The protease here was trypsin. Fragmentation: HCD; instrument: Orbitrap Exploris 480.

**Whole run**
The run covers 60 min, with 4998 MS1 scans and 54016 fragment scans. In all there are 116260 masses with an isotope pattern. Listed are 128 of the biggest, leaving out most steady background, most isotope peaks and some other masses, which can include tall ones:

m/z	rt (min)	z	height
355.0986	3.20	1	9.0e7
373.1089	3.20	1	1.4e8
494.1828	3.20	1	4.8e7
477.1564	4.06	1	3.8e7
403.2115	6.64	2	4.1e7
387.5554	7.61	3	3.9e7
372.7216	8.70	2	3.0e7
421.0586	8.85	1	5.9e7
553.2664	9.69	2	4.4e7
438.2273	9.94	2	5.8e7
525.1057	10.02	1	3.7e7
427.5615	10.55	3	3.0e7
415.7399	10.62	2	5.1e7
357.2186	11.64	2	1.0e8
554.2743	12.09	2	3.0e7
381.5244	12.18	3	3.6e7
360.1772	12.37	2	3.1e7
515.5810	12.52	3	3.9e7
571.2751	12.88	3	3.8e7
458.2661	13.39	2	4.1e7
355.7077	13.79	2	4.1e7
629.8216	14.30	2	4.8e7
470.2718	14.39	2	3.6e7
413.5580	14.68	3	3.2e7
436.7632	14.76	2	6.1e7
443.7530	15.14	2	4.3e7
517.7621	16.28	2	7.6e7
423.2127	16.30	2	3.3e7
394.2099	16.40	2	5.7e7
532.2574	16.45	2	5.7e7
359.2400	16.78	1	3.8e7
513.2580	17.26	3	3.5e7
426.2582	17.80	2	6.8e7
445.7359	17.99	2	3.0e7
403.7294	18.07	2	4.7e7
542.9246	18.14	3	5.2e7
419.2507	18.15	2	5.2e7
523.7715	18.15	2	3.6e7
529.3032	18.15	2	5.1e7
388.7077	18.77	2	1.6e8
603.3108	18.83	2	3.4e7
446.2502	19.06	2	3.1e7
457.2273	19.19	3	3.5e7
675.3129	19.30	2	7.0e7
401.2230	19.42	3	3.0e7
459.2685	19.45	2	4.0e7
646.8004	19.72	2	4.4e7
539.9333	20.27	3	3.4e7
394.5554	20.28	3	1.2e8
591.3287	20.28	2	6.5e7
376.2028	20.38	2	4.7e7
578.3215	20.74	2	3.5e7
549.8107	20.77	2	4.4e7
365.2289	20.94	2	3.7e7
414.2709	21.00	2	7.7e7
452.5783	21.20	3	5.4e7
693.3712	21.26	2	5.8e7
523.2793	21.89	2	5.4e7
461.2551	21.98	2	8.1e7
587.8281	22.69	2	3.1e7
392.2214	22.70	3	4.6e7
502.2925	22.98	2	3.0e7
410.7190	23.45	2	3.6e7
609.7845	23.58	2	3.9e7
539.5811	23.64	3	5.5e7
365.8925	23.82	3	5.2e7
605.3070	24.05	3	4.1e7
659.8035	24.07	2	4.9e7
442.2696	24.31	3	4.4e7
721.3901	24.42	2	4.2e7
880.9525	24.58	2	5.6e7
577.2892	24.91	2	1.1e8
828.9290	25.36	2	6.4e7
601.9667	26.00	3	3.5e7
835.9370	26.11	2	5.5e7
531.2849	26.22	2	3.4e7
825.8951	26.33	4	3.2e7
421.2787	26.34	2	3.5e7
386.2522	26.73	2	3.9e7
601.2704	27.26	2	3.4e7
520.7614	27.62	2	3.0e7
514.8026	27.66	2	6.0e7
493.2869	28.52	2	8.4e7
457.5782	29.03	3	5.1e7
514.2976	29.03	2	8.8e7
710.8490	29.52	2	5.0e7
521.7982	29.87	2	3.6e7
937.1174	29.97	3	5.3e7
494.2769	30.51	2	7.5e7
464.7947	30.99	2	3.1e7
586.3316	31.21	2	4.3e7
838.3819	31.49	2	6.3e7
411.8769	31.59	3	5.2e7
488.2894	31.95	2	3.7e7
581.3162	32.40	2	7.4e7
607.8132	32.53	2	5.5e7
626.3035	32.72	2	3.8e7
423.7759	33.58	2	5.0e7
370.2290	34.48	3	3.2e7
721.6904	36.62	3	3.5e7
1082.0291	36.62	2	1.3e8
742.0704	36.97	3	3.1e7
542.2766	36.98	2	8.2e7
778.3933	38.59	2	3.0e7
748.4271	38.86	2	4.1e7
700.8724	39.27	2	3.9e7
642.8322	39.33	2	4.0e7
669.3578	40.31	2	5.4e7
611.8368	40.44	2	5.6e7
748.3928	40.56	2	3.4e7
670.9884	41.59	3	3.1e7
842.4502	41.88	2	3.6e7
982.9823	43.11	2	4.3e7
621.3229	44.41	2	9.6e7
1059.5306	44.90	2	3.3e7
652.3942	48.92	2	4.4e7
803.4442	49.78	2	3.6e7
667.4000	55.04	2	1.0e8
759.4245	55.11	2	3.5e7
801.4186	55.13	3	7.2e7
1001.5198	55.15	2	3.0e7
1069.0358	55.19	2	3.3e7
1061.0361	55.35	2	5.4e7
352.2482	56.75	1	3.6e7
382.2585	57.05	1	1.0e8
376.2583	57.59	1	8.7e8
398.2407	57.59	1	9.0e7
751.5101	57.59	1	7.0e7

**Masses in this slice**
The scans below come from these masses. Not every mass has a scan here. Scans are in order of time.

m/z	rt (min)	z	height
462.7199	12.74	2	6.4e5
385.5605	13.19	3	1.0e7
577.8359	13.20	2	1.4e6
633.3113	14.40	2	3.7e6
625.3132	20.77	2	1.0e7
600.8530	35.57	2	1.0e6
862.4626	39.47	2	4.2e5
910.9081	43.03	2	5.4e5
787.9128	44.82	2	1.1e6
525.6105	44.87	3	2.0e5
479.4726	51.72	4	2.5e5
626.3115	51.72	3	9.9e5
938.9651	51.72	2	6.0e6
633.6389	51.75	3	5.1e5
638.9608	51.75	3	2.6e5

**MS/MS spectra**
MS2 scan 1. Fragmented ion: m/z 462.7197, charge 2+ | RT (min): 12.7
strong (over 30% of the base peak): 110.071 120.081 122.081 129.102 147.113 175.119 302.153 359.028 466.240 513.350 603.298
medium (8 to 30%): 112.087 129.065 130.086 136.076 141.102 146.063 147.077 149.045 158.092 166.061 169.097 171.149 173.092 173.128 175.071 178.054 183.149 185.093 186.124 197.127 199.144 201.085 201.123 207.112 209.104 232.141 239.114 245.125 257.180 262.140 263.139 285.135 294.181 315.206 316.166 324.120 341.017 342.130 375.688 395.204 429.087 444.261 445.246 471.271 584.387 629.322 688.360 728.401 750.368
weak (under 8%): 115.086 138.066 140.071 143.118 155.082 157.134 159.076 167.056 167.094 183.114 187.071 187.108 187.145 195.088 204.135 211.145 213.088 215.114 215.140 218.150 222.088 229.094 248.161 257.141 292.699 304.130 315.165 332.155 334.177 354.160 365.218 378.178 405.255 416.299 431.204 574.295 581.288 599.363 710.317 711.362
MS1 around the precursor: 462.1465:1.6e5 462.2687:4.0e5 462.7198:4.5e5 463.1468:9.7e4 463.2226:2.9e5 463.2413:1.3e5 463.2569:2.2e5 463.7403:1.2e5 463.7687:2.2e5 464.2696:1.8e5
Peptide call: SSFHAYGR
Reliability: 0.90
Alternatives: none close
Peak assignments: 110.07 imm. H, 112.09 imm. R-NH3, 120.08 imm. F, 136.08 imm. Y, 147.08 a2, 158.09 y1-NH3, 175.07 b2, 175.12 y1, 215.11 y2-NH3, 232.14 y2, 302.15 y5++, 304.13 b3-H2O, 375.69 y6++, 378.18 y3-NH3, 395.20 y3, 466.24 y4, 603.30 y5, 750.37 y6

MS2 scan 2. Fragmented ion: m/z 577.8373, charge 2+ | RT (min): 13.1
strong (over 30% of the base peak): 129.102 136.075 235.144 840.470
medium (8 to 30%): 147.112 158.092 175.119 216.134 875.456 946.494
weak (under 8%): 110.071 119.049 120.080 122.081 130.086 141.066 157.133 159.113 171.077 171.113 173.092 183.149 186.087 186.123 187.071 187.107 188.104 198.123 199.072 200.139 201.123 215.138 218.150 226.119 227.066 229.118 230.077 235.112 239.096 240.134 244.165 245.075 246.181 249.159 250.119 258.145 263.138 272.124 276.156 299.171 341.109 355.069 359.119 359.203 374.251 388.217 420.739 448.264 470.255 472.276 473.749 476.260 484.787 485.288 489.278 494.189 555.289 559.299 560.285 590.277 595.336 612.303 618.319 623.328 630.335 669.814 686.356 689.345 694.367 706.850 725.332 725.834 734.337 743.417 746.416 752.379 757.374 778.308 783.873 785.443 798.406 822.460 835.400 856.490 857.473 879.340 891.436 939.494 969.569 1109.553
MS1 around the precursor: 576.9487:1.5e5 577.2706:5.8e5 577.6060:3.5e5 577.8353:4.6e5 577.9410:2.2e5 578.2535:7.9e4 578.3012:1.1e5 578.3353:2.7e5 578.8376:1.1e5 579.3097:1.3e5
Peptide call: VSKPLAGHFAK
Reliability: 0.99
Alternatives: none close
Peak assignments: 110.07 imm. H, 120.08 imm. F, 129.10 y1-H2O, 130.09 y1-NH3, 147.11 y1, 159.11 a2, 187.11 b2, 200.14 y2-H2O, 201.12 y2-NH3, 218.15 y2, 420.74 y8++, 484.79 y9++, 559.30 y5, 630.34 y6, 743.42 y7, 840.47 y8

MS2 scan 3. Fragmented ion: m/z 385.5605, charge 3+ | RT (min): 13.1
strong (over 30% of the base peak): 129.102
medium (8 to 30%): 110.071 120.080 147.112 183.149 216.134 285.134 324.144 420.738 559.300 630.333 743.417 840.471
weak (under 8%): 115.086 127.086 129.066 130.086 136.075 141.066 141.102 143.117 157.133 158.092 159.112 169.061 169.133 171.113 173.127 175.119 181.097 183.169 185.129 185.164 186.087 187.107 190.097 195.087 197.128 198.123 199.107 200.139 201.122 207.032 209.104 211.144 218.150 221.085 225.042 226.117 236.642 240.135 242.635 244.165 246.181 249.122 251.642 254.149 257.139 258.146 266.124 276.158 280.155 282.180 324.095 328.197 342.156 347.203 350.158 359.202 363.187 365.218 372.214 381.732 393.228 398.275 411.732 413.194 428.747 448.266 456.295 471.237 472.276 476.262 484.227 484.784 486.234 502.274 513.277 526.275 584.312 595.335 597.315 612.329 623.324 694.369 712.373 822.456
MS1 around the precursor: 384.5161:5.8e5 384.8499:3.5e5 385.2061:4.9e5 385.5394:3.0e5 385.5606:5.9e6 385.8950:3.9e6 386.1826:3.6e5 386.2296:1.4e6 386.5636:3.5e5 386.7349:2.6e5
The same neutral mass as scan 2, at another charge and at about the same time. The peaks in common include that scan's y1, y2, y5, y6, y7, y8, y8++ and y9++.
Peptide call: VSKPLAGHFAK
Reliability: 0.99
Alternatives: none close
Peak assignments: 110.07 imm. H, 120.08 imm. F, 129.10 y1-H2O, 130.09 y1-NH3, 147.11 y1, 159.11 a2, 187.11 b2, 200.14 y2-H2O, 201.12 y2-NH3, 218.15 y2, 251.64 y4++, 266.12 internal-AGH, 280.16 y5++, 282.18 internal-PLA, 342.16 internal-GHF, 365.22 y3, 372.21 y7++, 413.19 internal-AGHF, 420.74 y8++, 476.26 internal-PLAGH, 484.78 y9++, 502.27 y4, 559.30 y5, 623.32 internal-PLAGHF, 630.33 y6, 743.42 y7, 840.47 y8

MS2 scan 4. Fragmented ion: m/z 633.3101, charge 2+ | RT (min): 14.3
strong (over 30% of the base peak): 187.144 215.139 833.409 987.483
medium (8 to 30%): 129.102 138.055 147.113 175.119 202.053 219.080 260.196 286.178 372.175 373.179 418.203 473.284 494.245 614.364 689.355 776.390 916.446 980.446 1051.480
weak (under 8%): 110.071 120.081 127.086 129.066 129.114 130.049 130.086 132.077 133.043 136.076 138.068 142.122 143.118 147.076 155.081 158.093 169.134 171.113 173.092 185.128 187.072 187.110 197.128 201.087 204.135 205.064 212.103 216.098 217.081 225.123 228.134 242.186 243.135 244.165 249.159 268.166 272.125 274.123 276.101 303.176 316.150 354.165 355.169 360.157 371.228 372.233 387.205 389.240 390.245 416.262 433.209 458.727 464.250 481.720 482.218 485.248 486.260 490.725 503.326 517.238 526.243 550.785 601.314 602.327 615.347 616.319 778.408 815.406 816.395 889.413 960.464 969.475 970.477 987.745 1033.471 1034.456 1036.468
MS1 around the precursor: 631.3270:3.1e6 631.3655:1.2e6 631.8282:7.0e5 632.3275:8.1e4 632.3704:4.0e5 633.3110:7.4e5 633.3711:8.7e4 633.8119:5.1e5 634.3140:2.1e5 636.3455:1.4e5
Peptide call: TIAM(ox)GSSEGLQR
Reliability: 0.99
Alternatives: none close
Peak assignments: 129.11 imm. R, 143.12 internal-GL-CO, 158.09 y1-NH3, 171.11 internal-GL, 175.12 y1, 185.13 internal-IA, 187.07 internal-EG, 187.14 a2, 197.13 b2-H2O, 205.06 internal-M(ox)G, 215.14 b2, 217.08 internal-SE, 219.08 internal-AM(ox), 268.17 b3-H2O, 276.10 internal-AM(ox)G, 286.18 b3, 303.18 y2, 416.26 y3, 433.21 b4, 458.73 y9-CH4SO++, 473.28 y4, 481.72 y9-H2O++, 482.22 y9-NH3++, 490.73 y9++, 494.25 y10-CH4SO++, 517.24 y10-H2O++, 526.24 y10++, 601.31 prec-CH4SO++, 602.33 y5, 689.36 y6, 776.39 y7, 815.41 y8-H2O, 816.40 y8-NH3, 833.41 y8, 916.45 y9-CH4SO, 980.45 y9, 987.48 y10-CH4SO, 1033.47 y10-H2O, 1034.46 y10-NH3, 1051.48 y10

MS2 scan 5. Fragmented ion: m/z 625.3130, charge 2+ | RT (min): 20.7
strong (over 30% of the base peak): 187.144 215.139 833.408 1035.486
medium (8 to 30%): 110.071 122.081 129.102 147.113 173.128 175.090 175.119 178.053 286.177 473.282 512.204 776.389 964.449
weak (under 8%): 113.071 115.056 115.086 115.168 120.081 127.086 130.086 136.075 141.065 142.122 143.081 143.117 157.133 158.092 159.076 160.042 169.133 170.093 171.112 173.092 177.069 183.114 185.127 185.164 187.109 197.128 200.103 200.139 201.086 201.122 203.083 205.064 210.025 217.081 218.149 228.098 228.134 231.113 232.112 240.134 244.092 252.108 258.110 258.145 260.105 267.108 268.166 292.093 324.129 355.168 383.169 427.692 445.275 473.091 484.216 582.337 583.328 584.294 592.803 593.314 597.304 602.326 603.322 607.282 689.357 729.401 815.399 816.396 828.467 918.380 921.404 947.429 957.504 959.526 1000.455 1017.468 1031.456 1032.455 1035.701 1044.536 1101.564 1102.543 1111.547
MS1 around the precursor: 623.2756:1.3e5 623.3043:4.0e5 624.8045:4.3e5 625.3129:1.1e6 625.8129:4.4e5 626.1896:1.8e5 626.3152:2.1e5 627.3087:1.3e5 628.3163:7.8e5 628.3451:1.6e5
Compared with scan 4, this peptide measures about 15.99 Da lighter. Recurring here: scan 4's b2, b3, y1, y4, y5, y6, y7 and y8. Moved by the same mass: that scan's y9 to 964.45, y10 to 1035.49.
Peptide call: TIAMGSSEGLQR
Reliability: 0.99
Alternatives: none close
Peak assignments: 143.12 internal-GL-CO, 157.13 internal-IA-CO, 158.09 y1-NH3, 171.11 internal-GL, 175.09 internal-AM-CO, 175.12 y1, 185.13 internal-IA, 187.14 a2, 197.13 b2-H2O, 203.08 internal-AM, 215.14 b2, 217.08 internal-SE, 260.11 internal-AMG, 268.17 b3-H2O, 286.18 b3, 473.28 y4, 602.33 y5, 689.36 y6, 776.39 y7, 815.40 y8-H2O, 833.41 y8, 947.43 y9-NH3, 964.45 y9, 1017.47 y10-H2O, 1035.49 y10
Likely also present: M(ox)GSEVFHNLAK, 2+, precursor 624.81. Ions: 147.11 y1, 205.06 b2, 218.15 y2, 292.09 b3, 445.28 y4, 582.34 y5, 729.40 y6, 828.47 y7, 918.38 b8, 1031.46 b9, 1101.56 y10

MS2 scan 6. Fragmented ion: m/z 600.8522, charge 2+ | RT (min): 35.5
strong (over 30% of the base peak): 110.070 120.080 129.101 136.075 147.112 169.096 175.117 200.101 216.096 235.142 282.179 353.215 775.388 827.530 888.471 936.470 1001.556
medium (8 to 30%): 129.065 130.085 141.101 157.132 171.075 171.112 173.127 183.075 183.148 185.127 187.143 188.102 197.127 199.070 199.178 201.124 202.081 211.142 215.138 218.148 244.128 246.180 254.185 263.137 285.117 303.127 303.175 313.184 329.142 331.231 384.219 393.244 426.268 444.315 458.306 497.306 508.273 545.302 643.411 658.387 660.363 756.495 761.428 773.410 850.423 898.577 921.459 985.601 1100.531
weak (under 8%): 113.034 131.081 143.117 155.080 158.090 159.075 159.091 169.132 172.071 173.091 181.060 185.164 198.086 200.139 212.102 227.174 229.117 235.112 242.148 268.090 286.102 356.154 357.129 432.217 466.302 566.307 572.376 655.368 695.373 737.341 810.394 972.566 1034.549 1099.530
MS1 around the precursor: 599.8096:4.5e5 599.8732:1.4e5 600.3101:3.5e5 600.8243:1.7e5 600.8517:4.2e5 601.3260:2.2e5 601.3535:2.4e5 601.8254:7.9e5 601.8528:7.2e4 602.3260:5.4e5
Peptide call: TNSAALAQILAK
Reliability: 0.99
Alternatives: none close
Peak assignments: 129.10 y1-H2O, 130.09 y1-NH3, 147.11 y1, 188.10 a2, 198.09 b2-H2O, 199.07 b2-NH3, 200.14 y2-H2O, 201.12 y2-NH3, 216.10 b2, 218.15 y2, 285.12 b3-H2O, 286.10 b3-NH3, 303.13 b3, 313.18 internal-LAQ, 331.23 y3, 356.15 b4-H2O, 384.22 internal-ALAQ, 426.27 internal-LAQI, 444.32 y4, 572.38 y5, 643.41 y6, 756.50 y7, 827.53 y8, 898.58 y9, 985.60 y10
Likely also present: VYYDLLEQR, 2+, precursor 599.81. Ions: 175.12 y1, 263.14 b2, 303.18 y2, 432.22 y3, 545.30 y4, 658.39 y5, 773.41 y6, 936.47 y7, 1099.53 y8

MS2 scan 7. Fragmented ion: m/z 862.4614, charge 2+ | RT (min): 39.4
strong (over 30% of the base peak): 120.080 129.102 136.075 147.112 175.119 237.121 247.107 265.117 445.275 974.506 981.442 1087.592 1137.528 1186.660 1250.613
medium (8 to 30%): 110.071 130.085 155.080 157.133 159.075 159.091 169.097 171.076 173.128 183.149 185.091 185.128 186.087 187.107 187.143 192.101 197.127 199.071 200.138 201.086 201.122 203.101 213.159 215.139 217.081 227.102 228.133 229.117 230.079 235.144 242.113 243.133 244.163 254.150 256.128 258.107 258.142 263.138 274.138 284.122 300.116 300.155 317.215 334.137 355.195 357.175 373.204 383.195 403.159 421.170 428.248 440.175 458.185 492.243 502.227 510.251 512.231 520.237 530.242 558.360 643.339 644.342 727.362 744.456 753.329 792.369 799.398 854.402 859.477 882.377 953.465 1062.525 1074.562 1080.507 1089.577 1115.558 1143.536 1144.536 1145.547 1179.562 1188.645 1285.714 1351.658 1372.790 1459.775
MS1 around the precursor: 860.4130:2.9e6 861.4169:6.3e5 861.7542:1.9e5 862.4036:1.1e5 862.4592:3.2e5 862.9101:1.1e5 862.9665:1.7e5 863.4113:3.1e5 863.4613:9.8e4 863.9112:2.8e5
Peptide call: YTSSVVIDDSVIQGIK
Reliability: 0.99
Alternatives: none close
Peak assignments: 129.10 y1-H2O, 130.09 y1-NH3, 136.08 imm. Y, 147.11 y1, 237.12 a2, 247.11 b2-H2O, 256.13 internal-SSV-H2O, 265.12 b2, 274.14 internal-SSV, 317.22 y3, 334.14 b3-H2O, 373.20 internal-SSVV, 421.17 b4-H2O, 428.25 y4-NH3, 445.28 y4, 520.24 b5-H2O, 558.36 y5, 744.46 y7, 859.48 y8, 974.51 y9, 1087.59 y10, 1186.66 y11, 1285.71 y12, 1459.78 y14
Likely also present: GTDTTIGVVEGMQFDR, 2+, precursor 863.41. Ions: 159.08 b2, 175.12 y1, 753.33 y6, 882.38 y7, 981.44 y8, 1080.51 y9, 1137.53 y10, 1250.61 y11, 1351.66 y12

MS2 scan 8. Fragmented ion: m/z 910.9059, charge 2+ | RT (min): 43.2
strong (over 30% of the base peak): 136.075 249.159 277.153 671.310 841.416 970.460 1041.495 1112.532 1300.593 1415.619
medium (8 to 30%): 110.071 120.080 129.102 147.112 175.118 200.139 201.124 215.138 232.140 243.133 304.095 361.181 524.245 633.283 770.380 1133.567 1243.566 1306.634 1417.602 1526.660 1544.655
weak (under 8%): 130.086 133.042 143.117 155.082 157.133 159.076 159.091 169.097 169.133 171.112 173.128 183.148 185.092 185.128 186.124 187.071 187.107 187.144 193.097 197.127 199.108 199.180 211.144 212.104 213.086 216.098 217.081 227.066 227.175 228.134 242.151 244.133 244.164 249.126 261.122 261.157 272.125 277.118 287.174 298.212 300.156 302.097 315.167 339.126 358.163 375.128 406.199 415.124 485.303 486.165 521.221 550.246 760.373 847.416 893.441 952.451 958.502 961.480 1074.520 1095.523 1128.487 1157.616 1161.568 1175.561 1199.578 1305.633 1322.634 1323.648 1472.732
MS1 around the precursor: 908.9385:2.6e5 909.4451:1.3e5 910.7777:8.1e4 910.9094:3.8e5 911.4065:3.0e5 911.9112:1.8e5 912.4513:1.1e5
Peptide call: YLEDGMAAEAVFYEGR
Reliability: 0.90
Alternatives: none close
Peak assignments: 120.08 imm. F, 136.08 imm. Y, 143.12 internal-AV-CO, 159.08 internal-EG-CO, 171.11 internal-AV, 175.12 y1, 187.07 internal-EG, 215.14 internal-LE-CO, 232.14 y2, 243.13 internal-LE, 249.16 a2, 272.13 internal-AAE, 277.15 b2, 300.16 internal-EAV, 302.10 internal-EDG, 304.10 internal-DGM, 361.18 y3, 406.20 b3, 521.22 b4, 524.25 y4, 671.31 y5, 770.38 y6, 841.42 y7, 952.45 y8-H2O, 970.46 y8, 1041.50 y9, 1112.53 y10, 1243.57 y11, 1300.59 y12, 1415.62 y13, 1526.66 y14-H2O, 1544.66 y14

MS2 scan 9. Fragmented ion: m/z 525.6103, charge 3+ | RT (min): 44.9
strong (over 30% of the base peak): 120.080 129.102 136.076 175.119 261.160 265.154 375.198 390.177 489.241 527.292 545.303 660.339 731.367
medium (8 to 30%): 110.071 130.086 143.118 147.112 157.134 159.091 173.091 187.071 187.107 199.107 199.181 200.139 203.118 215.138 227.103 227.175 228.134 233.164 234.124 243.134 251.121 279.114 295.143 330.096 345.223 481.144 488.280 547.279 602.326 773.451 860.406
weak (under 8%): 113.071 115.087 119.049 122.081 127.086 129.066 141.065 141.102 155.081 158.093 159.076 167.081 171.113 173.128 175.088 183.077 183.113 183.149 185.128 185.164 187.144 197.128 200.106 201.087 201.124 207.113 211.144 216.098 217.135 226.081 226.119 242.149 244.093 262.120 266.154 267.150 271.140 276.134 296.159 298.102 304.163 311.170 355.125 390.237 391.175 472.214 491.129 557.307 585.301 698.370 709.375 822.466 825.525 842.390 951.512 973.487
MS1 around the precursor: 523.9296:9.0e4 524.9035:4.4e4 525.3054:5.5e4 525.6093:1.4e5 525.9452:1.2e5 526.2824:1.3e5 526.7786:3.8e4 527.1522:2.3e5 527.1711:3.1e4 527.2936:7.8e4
Peptide call: NFQVLIEADGLAER
Reliability: 0.99
Alternatives: none close
Peak assignments: 120.08 imm. F, 158.09 y1-NH3, 175.12 y1, 234.12 a2, 242.15 internal-GLA, 244.09 internal-ADG, 262.12 b2, 304.16 y2, 375.20 y3, 390.18 b3, 472.21 b4-NH3, 488.28 y4, 489.24 b4, 527.29 y5-H2O, 545.30 y5, 585.30 b5-NH3, 602.33 b5, 660.34 y6, 731.37 y7, 842.39 y8-H2O, 860.41 y8, 973.49 y9

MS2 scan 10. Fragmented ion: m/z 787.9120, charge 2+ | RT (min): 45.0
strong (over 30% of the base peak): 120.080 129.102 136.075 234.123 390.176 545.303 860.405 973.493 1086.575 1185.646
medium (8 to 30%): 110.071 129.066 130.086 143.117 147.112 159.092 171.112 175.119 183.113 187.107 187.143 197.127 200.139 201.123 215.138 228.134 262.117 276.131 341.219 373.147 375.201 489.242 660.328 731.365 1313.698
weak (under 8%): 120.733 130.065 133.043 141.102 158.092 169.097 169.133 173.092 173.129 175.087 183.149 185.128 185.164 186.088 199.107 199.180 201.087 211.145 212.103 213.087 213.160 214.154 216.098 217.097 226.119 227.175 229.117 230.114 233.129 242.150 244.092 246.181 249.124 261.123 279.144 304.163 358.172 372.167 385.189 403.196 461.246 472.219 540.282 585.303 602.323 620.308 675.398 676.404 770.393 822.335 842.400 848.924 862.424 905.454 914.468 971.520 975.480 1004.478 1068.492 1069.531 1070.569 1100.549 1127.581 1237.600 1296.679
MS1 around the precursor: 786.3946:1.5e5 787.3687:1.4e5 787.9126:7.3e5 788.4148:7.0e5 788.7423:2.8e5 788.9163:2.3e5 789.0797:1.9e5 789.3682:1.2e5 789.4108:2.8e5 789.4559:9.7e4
Same neutral mass as scan 9, in a different charge state and at about the same time. The peaks in common include scan 9's y1, y2, y3, y5, y6, y7, y8 and y9.
Peptide call: NFQVLIEADGLAER
Reliability: 0.99
Alternatives: none close
Peak assignments: 120.08 imm. F, 143.12 internal-GL-CO, 158.09 y1-NH3, 171.11 internal-GL, 173.09 internal-EA-CO, 175.12 y1, 185.13 internal-LA, 185.16 internal-VL-CO, 199.18 internal-LI-CO, 200.14 internal-QV-CO, 201.09 internal-EA, 213.16 internal-VL, 227.18 internal-LI, 228.13 internal-QV, 234.12 a2, 242.15 internal-GLA, 244.09 internal-ADG, 262.12 b2, 276.13 internal-FQ, 304.16 y2, 341.22 internal-QVL, 358.17 y3-NH3, 372.17 b3-H2O, 373.15 b3-NH3, 375.20 y3, 390.18 b3, 461.25 a4, 472.22 b4-NH3, 489.24 b4, 545.30 y5, 585.30 b5-NH3, 602.32 b5, 660.33 y6, 731.37 y7, 842.40 y8-H2O, 860.41 y8, 973.49 y9, 1069.53 b10-H2O, 1086.58 y10, 1185.65 y11, 1296.68 y12-NH3, 1313.70 y12

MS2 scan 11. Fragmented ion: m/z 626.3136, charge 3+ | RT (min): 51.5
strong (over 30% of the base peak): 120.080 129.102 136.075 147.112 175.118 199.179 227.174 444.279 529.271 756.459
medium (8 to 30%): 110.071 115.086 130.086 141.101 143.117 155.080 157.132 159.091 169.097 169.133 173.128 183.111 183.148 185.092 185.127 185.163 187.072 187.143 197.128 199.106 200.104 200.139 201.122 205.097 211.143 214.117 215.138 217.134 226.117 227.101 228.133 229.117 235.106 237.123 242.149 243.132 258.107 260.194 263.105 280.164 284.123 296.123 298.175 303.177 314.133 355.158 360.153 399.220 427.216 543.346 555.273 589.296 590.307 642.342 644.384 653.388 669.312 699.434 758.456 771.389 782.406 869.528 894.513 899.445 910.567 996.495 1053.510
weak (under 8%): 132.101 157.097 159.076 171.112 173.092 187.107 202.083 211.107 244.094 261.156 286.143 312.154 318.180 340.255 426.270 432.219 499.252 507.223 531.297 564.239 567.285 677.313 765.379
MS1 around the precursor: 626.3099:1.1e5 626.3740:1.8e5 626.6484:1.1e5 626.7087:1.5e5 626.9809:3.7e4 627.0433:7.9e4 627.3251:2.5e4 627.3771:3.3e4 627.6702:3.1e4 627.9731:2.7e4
Peptide call: FGIPFDFGPQEIPEQR
Reliability: 0.99
Alternatives: none close
Peak assignments: 120.08 imm. F, 175.12 y1, 205.10 b2, 303.18 y2, 318.18 b3, 432.22 y3, 529.27 y4, 771.39 y6, 899.45 y7

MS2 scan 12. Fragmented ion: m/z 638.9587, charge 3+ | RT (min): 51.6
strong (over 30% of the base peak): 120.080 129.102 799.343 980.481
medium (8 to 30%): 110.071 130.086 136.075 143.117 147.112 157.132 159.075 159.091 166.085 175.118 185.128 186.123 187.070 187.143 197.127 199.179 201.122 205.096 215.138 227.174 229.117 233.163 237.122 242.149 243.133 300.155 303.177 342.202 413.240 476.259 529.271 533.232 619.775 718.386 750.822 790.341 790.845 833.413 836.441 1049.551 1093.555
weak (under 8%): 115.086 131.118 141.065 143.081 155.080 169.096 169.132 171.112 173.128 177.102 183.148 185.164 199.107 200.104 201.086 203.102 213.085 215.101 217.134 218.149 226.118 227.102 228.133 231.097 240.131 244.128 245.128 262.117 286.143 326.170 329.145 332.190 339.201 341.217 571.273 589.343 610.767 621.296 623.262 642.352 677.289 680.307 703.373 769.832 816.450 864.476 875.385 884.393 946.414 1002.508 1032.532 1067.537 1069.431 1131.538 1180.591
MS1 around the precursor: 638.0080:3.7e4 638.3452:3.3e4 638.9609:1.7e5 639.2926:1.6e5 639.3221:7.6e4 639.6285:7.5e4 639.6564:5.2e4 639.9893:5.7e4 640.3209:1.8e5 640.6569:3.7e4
Relative to scan 11, the neutral mass is about 37.94 Da heavier. The peaks in common include scan 11's b2, y1, y2 and y4.
Peptide call: FGIPFDFGPQEIPEQR, carrying a calcium ion in place of two protons (+37.947 Da) at an undetermined site
Reliability: 0.90
Alternatives: none close
Peak assignments: 120.08 imm. F, 175.12 y1, 177.10 a2, 205.10 b2, 303.18 y2, 529.27 y4, 533.23 y13+++, 610.77 y10-H2O++, 619.78 y10++, 642.35 y5, 677.29 y11++, 750.82 y12++, 790.34 y13-H2O++, 790.85 y13-H2O++ 13C, 799.34 y13++, 884.39 y15++

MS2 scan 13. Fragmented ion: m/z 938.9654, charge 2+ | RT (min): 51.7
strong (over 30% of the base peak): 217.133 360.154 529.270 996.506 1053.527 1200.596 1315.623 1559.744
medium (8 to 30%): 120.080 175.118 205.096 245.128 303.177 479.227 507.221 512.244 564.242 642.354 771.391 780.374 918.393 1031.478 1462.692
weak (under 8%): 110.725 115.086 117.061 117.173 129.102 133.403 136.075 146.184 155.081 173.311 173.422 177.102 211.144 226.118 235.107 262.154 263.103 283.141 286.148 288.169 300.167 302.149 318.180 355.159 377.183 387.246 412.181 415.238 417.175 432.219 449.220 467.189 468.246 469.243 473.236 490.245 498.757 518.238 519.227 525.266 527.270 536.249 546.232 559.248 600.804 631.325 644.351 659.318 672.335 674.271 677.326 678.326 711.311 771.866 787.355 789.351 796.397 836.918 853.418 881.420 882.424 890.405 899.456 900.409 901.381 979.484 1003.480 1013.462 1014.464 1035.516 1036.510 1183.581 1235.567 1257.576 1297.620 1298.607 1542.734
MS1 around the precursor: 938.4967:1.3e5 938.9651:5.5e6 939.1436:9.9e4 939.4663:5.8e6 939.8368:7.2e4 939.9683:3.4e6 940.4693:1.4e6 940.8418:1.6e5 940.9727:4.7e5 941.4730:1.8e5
Same neutral mass as scan 11, in a different charge state and at about the same time. Shared peaks include that scan's b2, b3, y1, y2, y3, y4, y6 and y7.
Peptide call: FGIPFDFGPQEIPEQR
Reliability: 0.99
Alternatives: none close
Peak assignments: 120.08 imm. F, 155.08 internal-GP, 175.12 y1, 177.10 a2, 205.10 b2, 211.14 internal-IP, 217.13 internal-PF-CO, 226.12 internal-PQ, 235.11 internal-FD-CO, 245.13 internal-PF, 263.10 internal-FD, 283.14 internal-GPQ, 286.15 y2-NH3, 300.17 b3-H2O, 302.15 internal-FGP, 303.18 y2, 318.18 b3, 355.16 internal-PQE, 360.15 internal-PFD, 412.18 internal-GPQE, 417.18 internal-DFGP, 432.22 y3, 467.19 internal-FDFG, 468.25 internal-PQEI, 473.24 internal-IPFD, 490.25 y8-NH3++, 498.76 y8++, 507.22 internal-PFDF, 512.24 y4-NH3, 527.27 y9++, 529.27 y4, 564.24 internal-PFDFG, 600.80 y10++, 642.35 y5, 659.32 b6-H2O, 677.33 b6, 771.39 y6, 771.87 y13-NH3++, 780.37 y13++, 836.92 y14++, 853.42 a8, 881.42 b8, 882.42 y7-NH3, 899.46 y7, 979.48 y8-NH3, 996.51 y8, 1035.52 y9-H2O, 1036.51 y9-NH3, 1053.53 y9, 1200.60 y10, 1235.57 b11, 1297.62 y11-H2O, 1298.61 y11-NH3, 1315.62 y11, 1462.69 y12, 1559.74 y13

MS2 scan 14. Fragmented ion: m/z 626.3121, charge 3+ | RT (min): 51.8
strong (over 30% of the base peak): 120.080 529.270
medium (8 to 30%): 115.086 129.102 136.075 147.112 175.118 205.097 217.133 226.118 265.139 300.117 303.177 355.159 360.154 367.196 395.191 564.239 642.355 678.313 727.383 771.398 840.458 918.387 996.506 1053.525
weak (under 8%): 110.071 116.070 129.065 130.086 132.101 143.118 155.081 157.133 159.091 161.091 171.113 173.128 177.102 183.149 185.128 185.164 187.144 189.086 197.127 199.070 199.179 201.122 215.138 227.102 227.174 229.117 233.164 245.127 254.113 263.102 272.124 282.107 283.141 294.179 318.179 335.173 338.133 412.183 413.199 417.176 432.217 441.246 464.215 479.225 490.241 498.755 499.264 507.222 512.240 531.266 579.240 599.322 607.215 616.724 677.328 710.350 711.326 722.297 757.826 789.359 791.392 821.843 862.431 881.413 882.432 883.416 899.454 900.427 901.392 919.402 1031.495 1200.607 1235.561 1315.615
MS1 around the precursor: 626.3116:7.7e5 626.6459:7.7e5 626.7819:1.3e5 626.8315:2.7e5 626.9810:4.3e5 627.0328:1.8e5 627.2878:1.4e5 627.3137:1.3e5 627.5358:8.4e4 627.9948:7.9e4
The same neutral mass as scan 13, in a different charge state and at about the same time. Shared peaks include scan 13's y5, y6, y7, y8, y8++, y9, y10 and y11.
Peptide call: FGIPFDFGPQEIPEQR
Reliability: 0.99
Alternatives: none close
Peak assignments: 120.08 imm. F, 143.12 internal-GI-CO, 155.08 internal-GP, 171.11 internal-GI, 175.12 y1, 177.10 a2, 205.10 b2, 217.13 internal-PF-CO, 226.12 internal-PQ, 227.10 internal-PE, 245.13 internal-PF, 263.10 internal-FD, 265.14 y4++, 283.14 internal-GPQ, 303.18 y2, 318.18 b3, 355.16 internal-PQE, 360.15 internal-PFD, 412.18 internal-GPQE, 417.18 internal-DFGP, 432.22 y3, 490.24 y8-NH3++, 498.76 y8++, 507.22 internal-PFDF, 512.24 y4-NH3, 529.27 y4, 564.24 internal-PFDFG, 642.36 y5, 677.33 b6, 771.40 y6, 881.41 b8, 882.43 y7-NH3, 899.45 y7, 996.51 y8, 1053.53 y9, 1200.61 y10, 1235.56 b11, 1315.62 y11

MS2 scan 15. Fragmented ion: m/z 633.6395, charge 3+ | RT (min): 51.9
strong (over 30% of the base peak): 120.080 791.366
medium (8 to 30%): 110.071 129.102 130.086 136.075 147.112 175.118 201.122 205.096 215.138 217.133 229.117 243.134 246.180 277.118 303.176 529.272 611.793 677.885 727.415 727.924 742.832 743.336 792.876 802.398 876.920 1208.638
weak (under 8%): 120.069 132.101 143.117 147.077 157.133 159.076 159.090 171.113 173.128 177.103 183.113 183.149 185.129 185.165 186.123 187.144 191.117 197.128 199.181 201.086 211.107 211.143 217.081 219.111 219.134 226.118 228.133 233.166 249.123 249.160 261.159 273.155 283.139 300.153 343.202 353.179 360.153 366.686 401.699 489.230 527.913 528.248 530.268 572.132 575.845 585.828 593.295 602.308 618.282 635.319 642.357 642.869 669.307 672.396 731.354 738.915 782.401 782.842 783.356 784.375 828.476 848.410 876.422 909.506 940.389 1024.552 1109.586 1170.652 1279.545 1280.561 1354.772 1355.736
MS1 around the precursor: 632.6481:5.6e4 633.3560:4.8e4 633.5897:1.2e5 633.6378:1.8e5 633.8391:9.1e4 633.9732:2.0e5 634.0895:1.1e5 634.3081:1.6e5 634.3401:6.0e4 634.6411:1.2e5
Compared with scan 11, the neutral mass is about 21.98 Da heavier. The peaks in common include scan 11's b2, y1, y2 and y4.
Peptide call: FGIPFDFGPQEIPEQR plus a sodium ion in place of a proton (+21.982 Da), site not determined
Reliability: 0.90
Alternatives: none close
Peak assignments: 120.08 imm. F, 175.12 y1, 177.10 a2, 205.10 b2, 283.14 internal-GPQ, 303.18 y2, 360.15 internal-PFD, 527.91 y13+++, 528.25 y13+++ 13C, 529.27 y4, 611.79 y10++, 642.36 y5, 669.31 y11++, 791.37 y13++, 876.42 y15++, 876.92 y15++ 13C

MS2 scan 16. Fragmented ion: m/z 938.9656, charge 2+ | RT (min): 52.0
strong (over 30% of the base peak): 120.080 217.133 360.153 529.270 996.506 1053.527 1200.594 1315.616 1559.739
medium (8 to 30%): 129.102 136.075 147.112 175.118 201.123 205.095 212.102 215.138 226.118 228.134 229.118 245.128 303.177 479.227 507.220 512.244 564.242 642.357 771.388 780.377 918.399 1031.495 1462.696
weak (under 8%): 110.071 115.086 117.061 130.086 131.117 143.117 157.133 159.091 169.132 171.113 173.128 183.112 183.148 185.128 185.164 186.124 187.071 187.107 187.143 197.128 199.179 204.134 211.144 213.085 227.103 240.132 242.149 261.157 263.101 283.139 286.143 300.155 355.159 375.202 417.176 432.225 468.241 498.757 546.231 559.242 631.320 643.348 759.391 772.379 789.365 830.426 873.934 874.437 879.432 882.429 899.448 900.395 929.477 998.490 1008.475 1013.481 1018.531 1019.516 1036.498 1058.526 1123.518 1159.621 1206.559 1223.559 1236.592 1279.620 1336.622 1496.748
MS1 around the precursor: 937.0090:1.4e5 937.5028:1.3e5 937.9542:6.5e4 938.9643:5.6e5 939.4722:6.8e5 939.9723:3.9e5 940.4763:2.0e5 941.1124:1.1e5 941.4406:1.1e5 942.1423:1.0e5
Same precursor as scan 13 and at about the same time. Shared peaks include that scan's y8, y8++, y9, y10, y11, y12, y13 and y13++.
Peptide call: FGIPFDFGPQEIPEQR
Reliability: 0.99
Alternatives: none close
Peak assignments: 120.08 imm. F, 143.12 internal-GI-CO, 171.11 internal-GI, 175.12 y1, 183.15 internal-IP-CO, 205.10 b2, 211.14 internal-IP, 217.13 internal-PF-CO, 226.12 internal-PQ, 227.10 internal-PE, 245.13 internal-PF, 263.10 internal-FD, 283.14 internal-GPQ, 303.18 y2, 355.16 internal-PQE, 360.15 internal-PFD, 417.18 internal-DFGP, 432.23 y3, 468.24 internal-PQEI, 498.76 y8++, 507.22 internal-PFDF, 512.24 y4-NH3, 529.27 y4, 564.24 internal-PFDFG, 642.36 y5, 771.39 y6, 780.38 y13++, 882.43 y7-NH3, 899.45 y7, 996.51 y8, 1036.50 y9-NH3, 1053.53 y9, 1200.59 y10, 1315.62 y11, 1462.70 y12, 1559.74 y13

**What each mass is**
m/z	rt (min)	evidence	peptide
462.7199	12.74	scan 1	SSFHAYGR
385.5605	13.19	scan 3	VSKPLAGHFAK
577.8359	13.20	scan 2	VSKPLAGHFAK
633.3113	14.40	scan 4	TIAM(ox)GSSEGLQR
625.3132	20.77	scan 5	TIAMGSSEGLQR
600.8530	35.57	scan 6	TNSAALAQILAK
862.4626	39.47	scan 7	YTSSVVIDDSVIQGIK
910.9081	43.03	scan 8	YLEDGMAAEAVFYEGR
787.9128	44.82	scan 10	NFQVLIEADGLAER
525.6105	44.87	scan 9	NFQVLIEADGLAER
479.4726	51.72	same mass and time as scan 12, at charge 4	FGIPFDFGPQEIPEQR, carrying a calcium ion in place of two protons (+37.947 Da) at an undetermined site
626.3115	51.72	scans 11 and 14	FGIPFDFGPQEIPEQR
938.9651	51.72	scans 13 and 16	FGIPFDFGPQEIPEQR
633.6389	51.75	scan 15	FGIPFDFGPQEIPEQR and a sodium ion in place of a proton (+21.982 Da), position not fixed by the fragments
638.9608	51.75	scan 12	FGIPFDFGPQEIPEQR plus a calcium ion in place of two protons (+37.947 Da), site not determined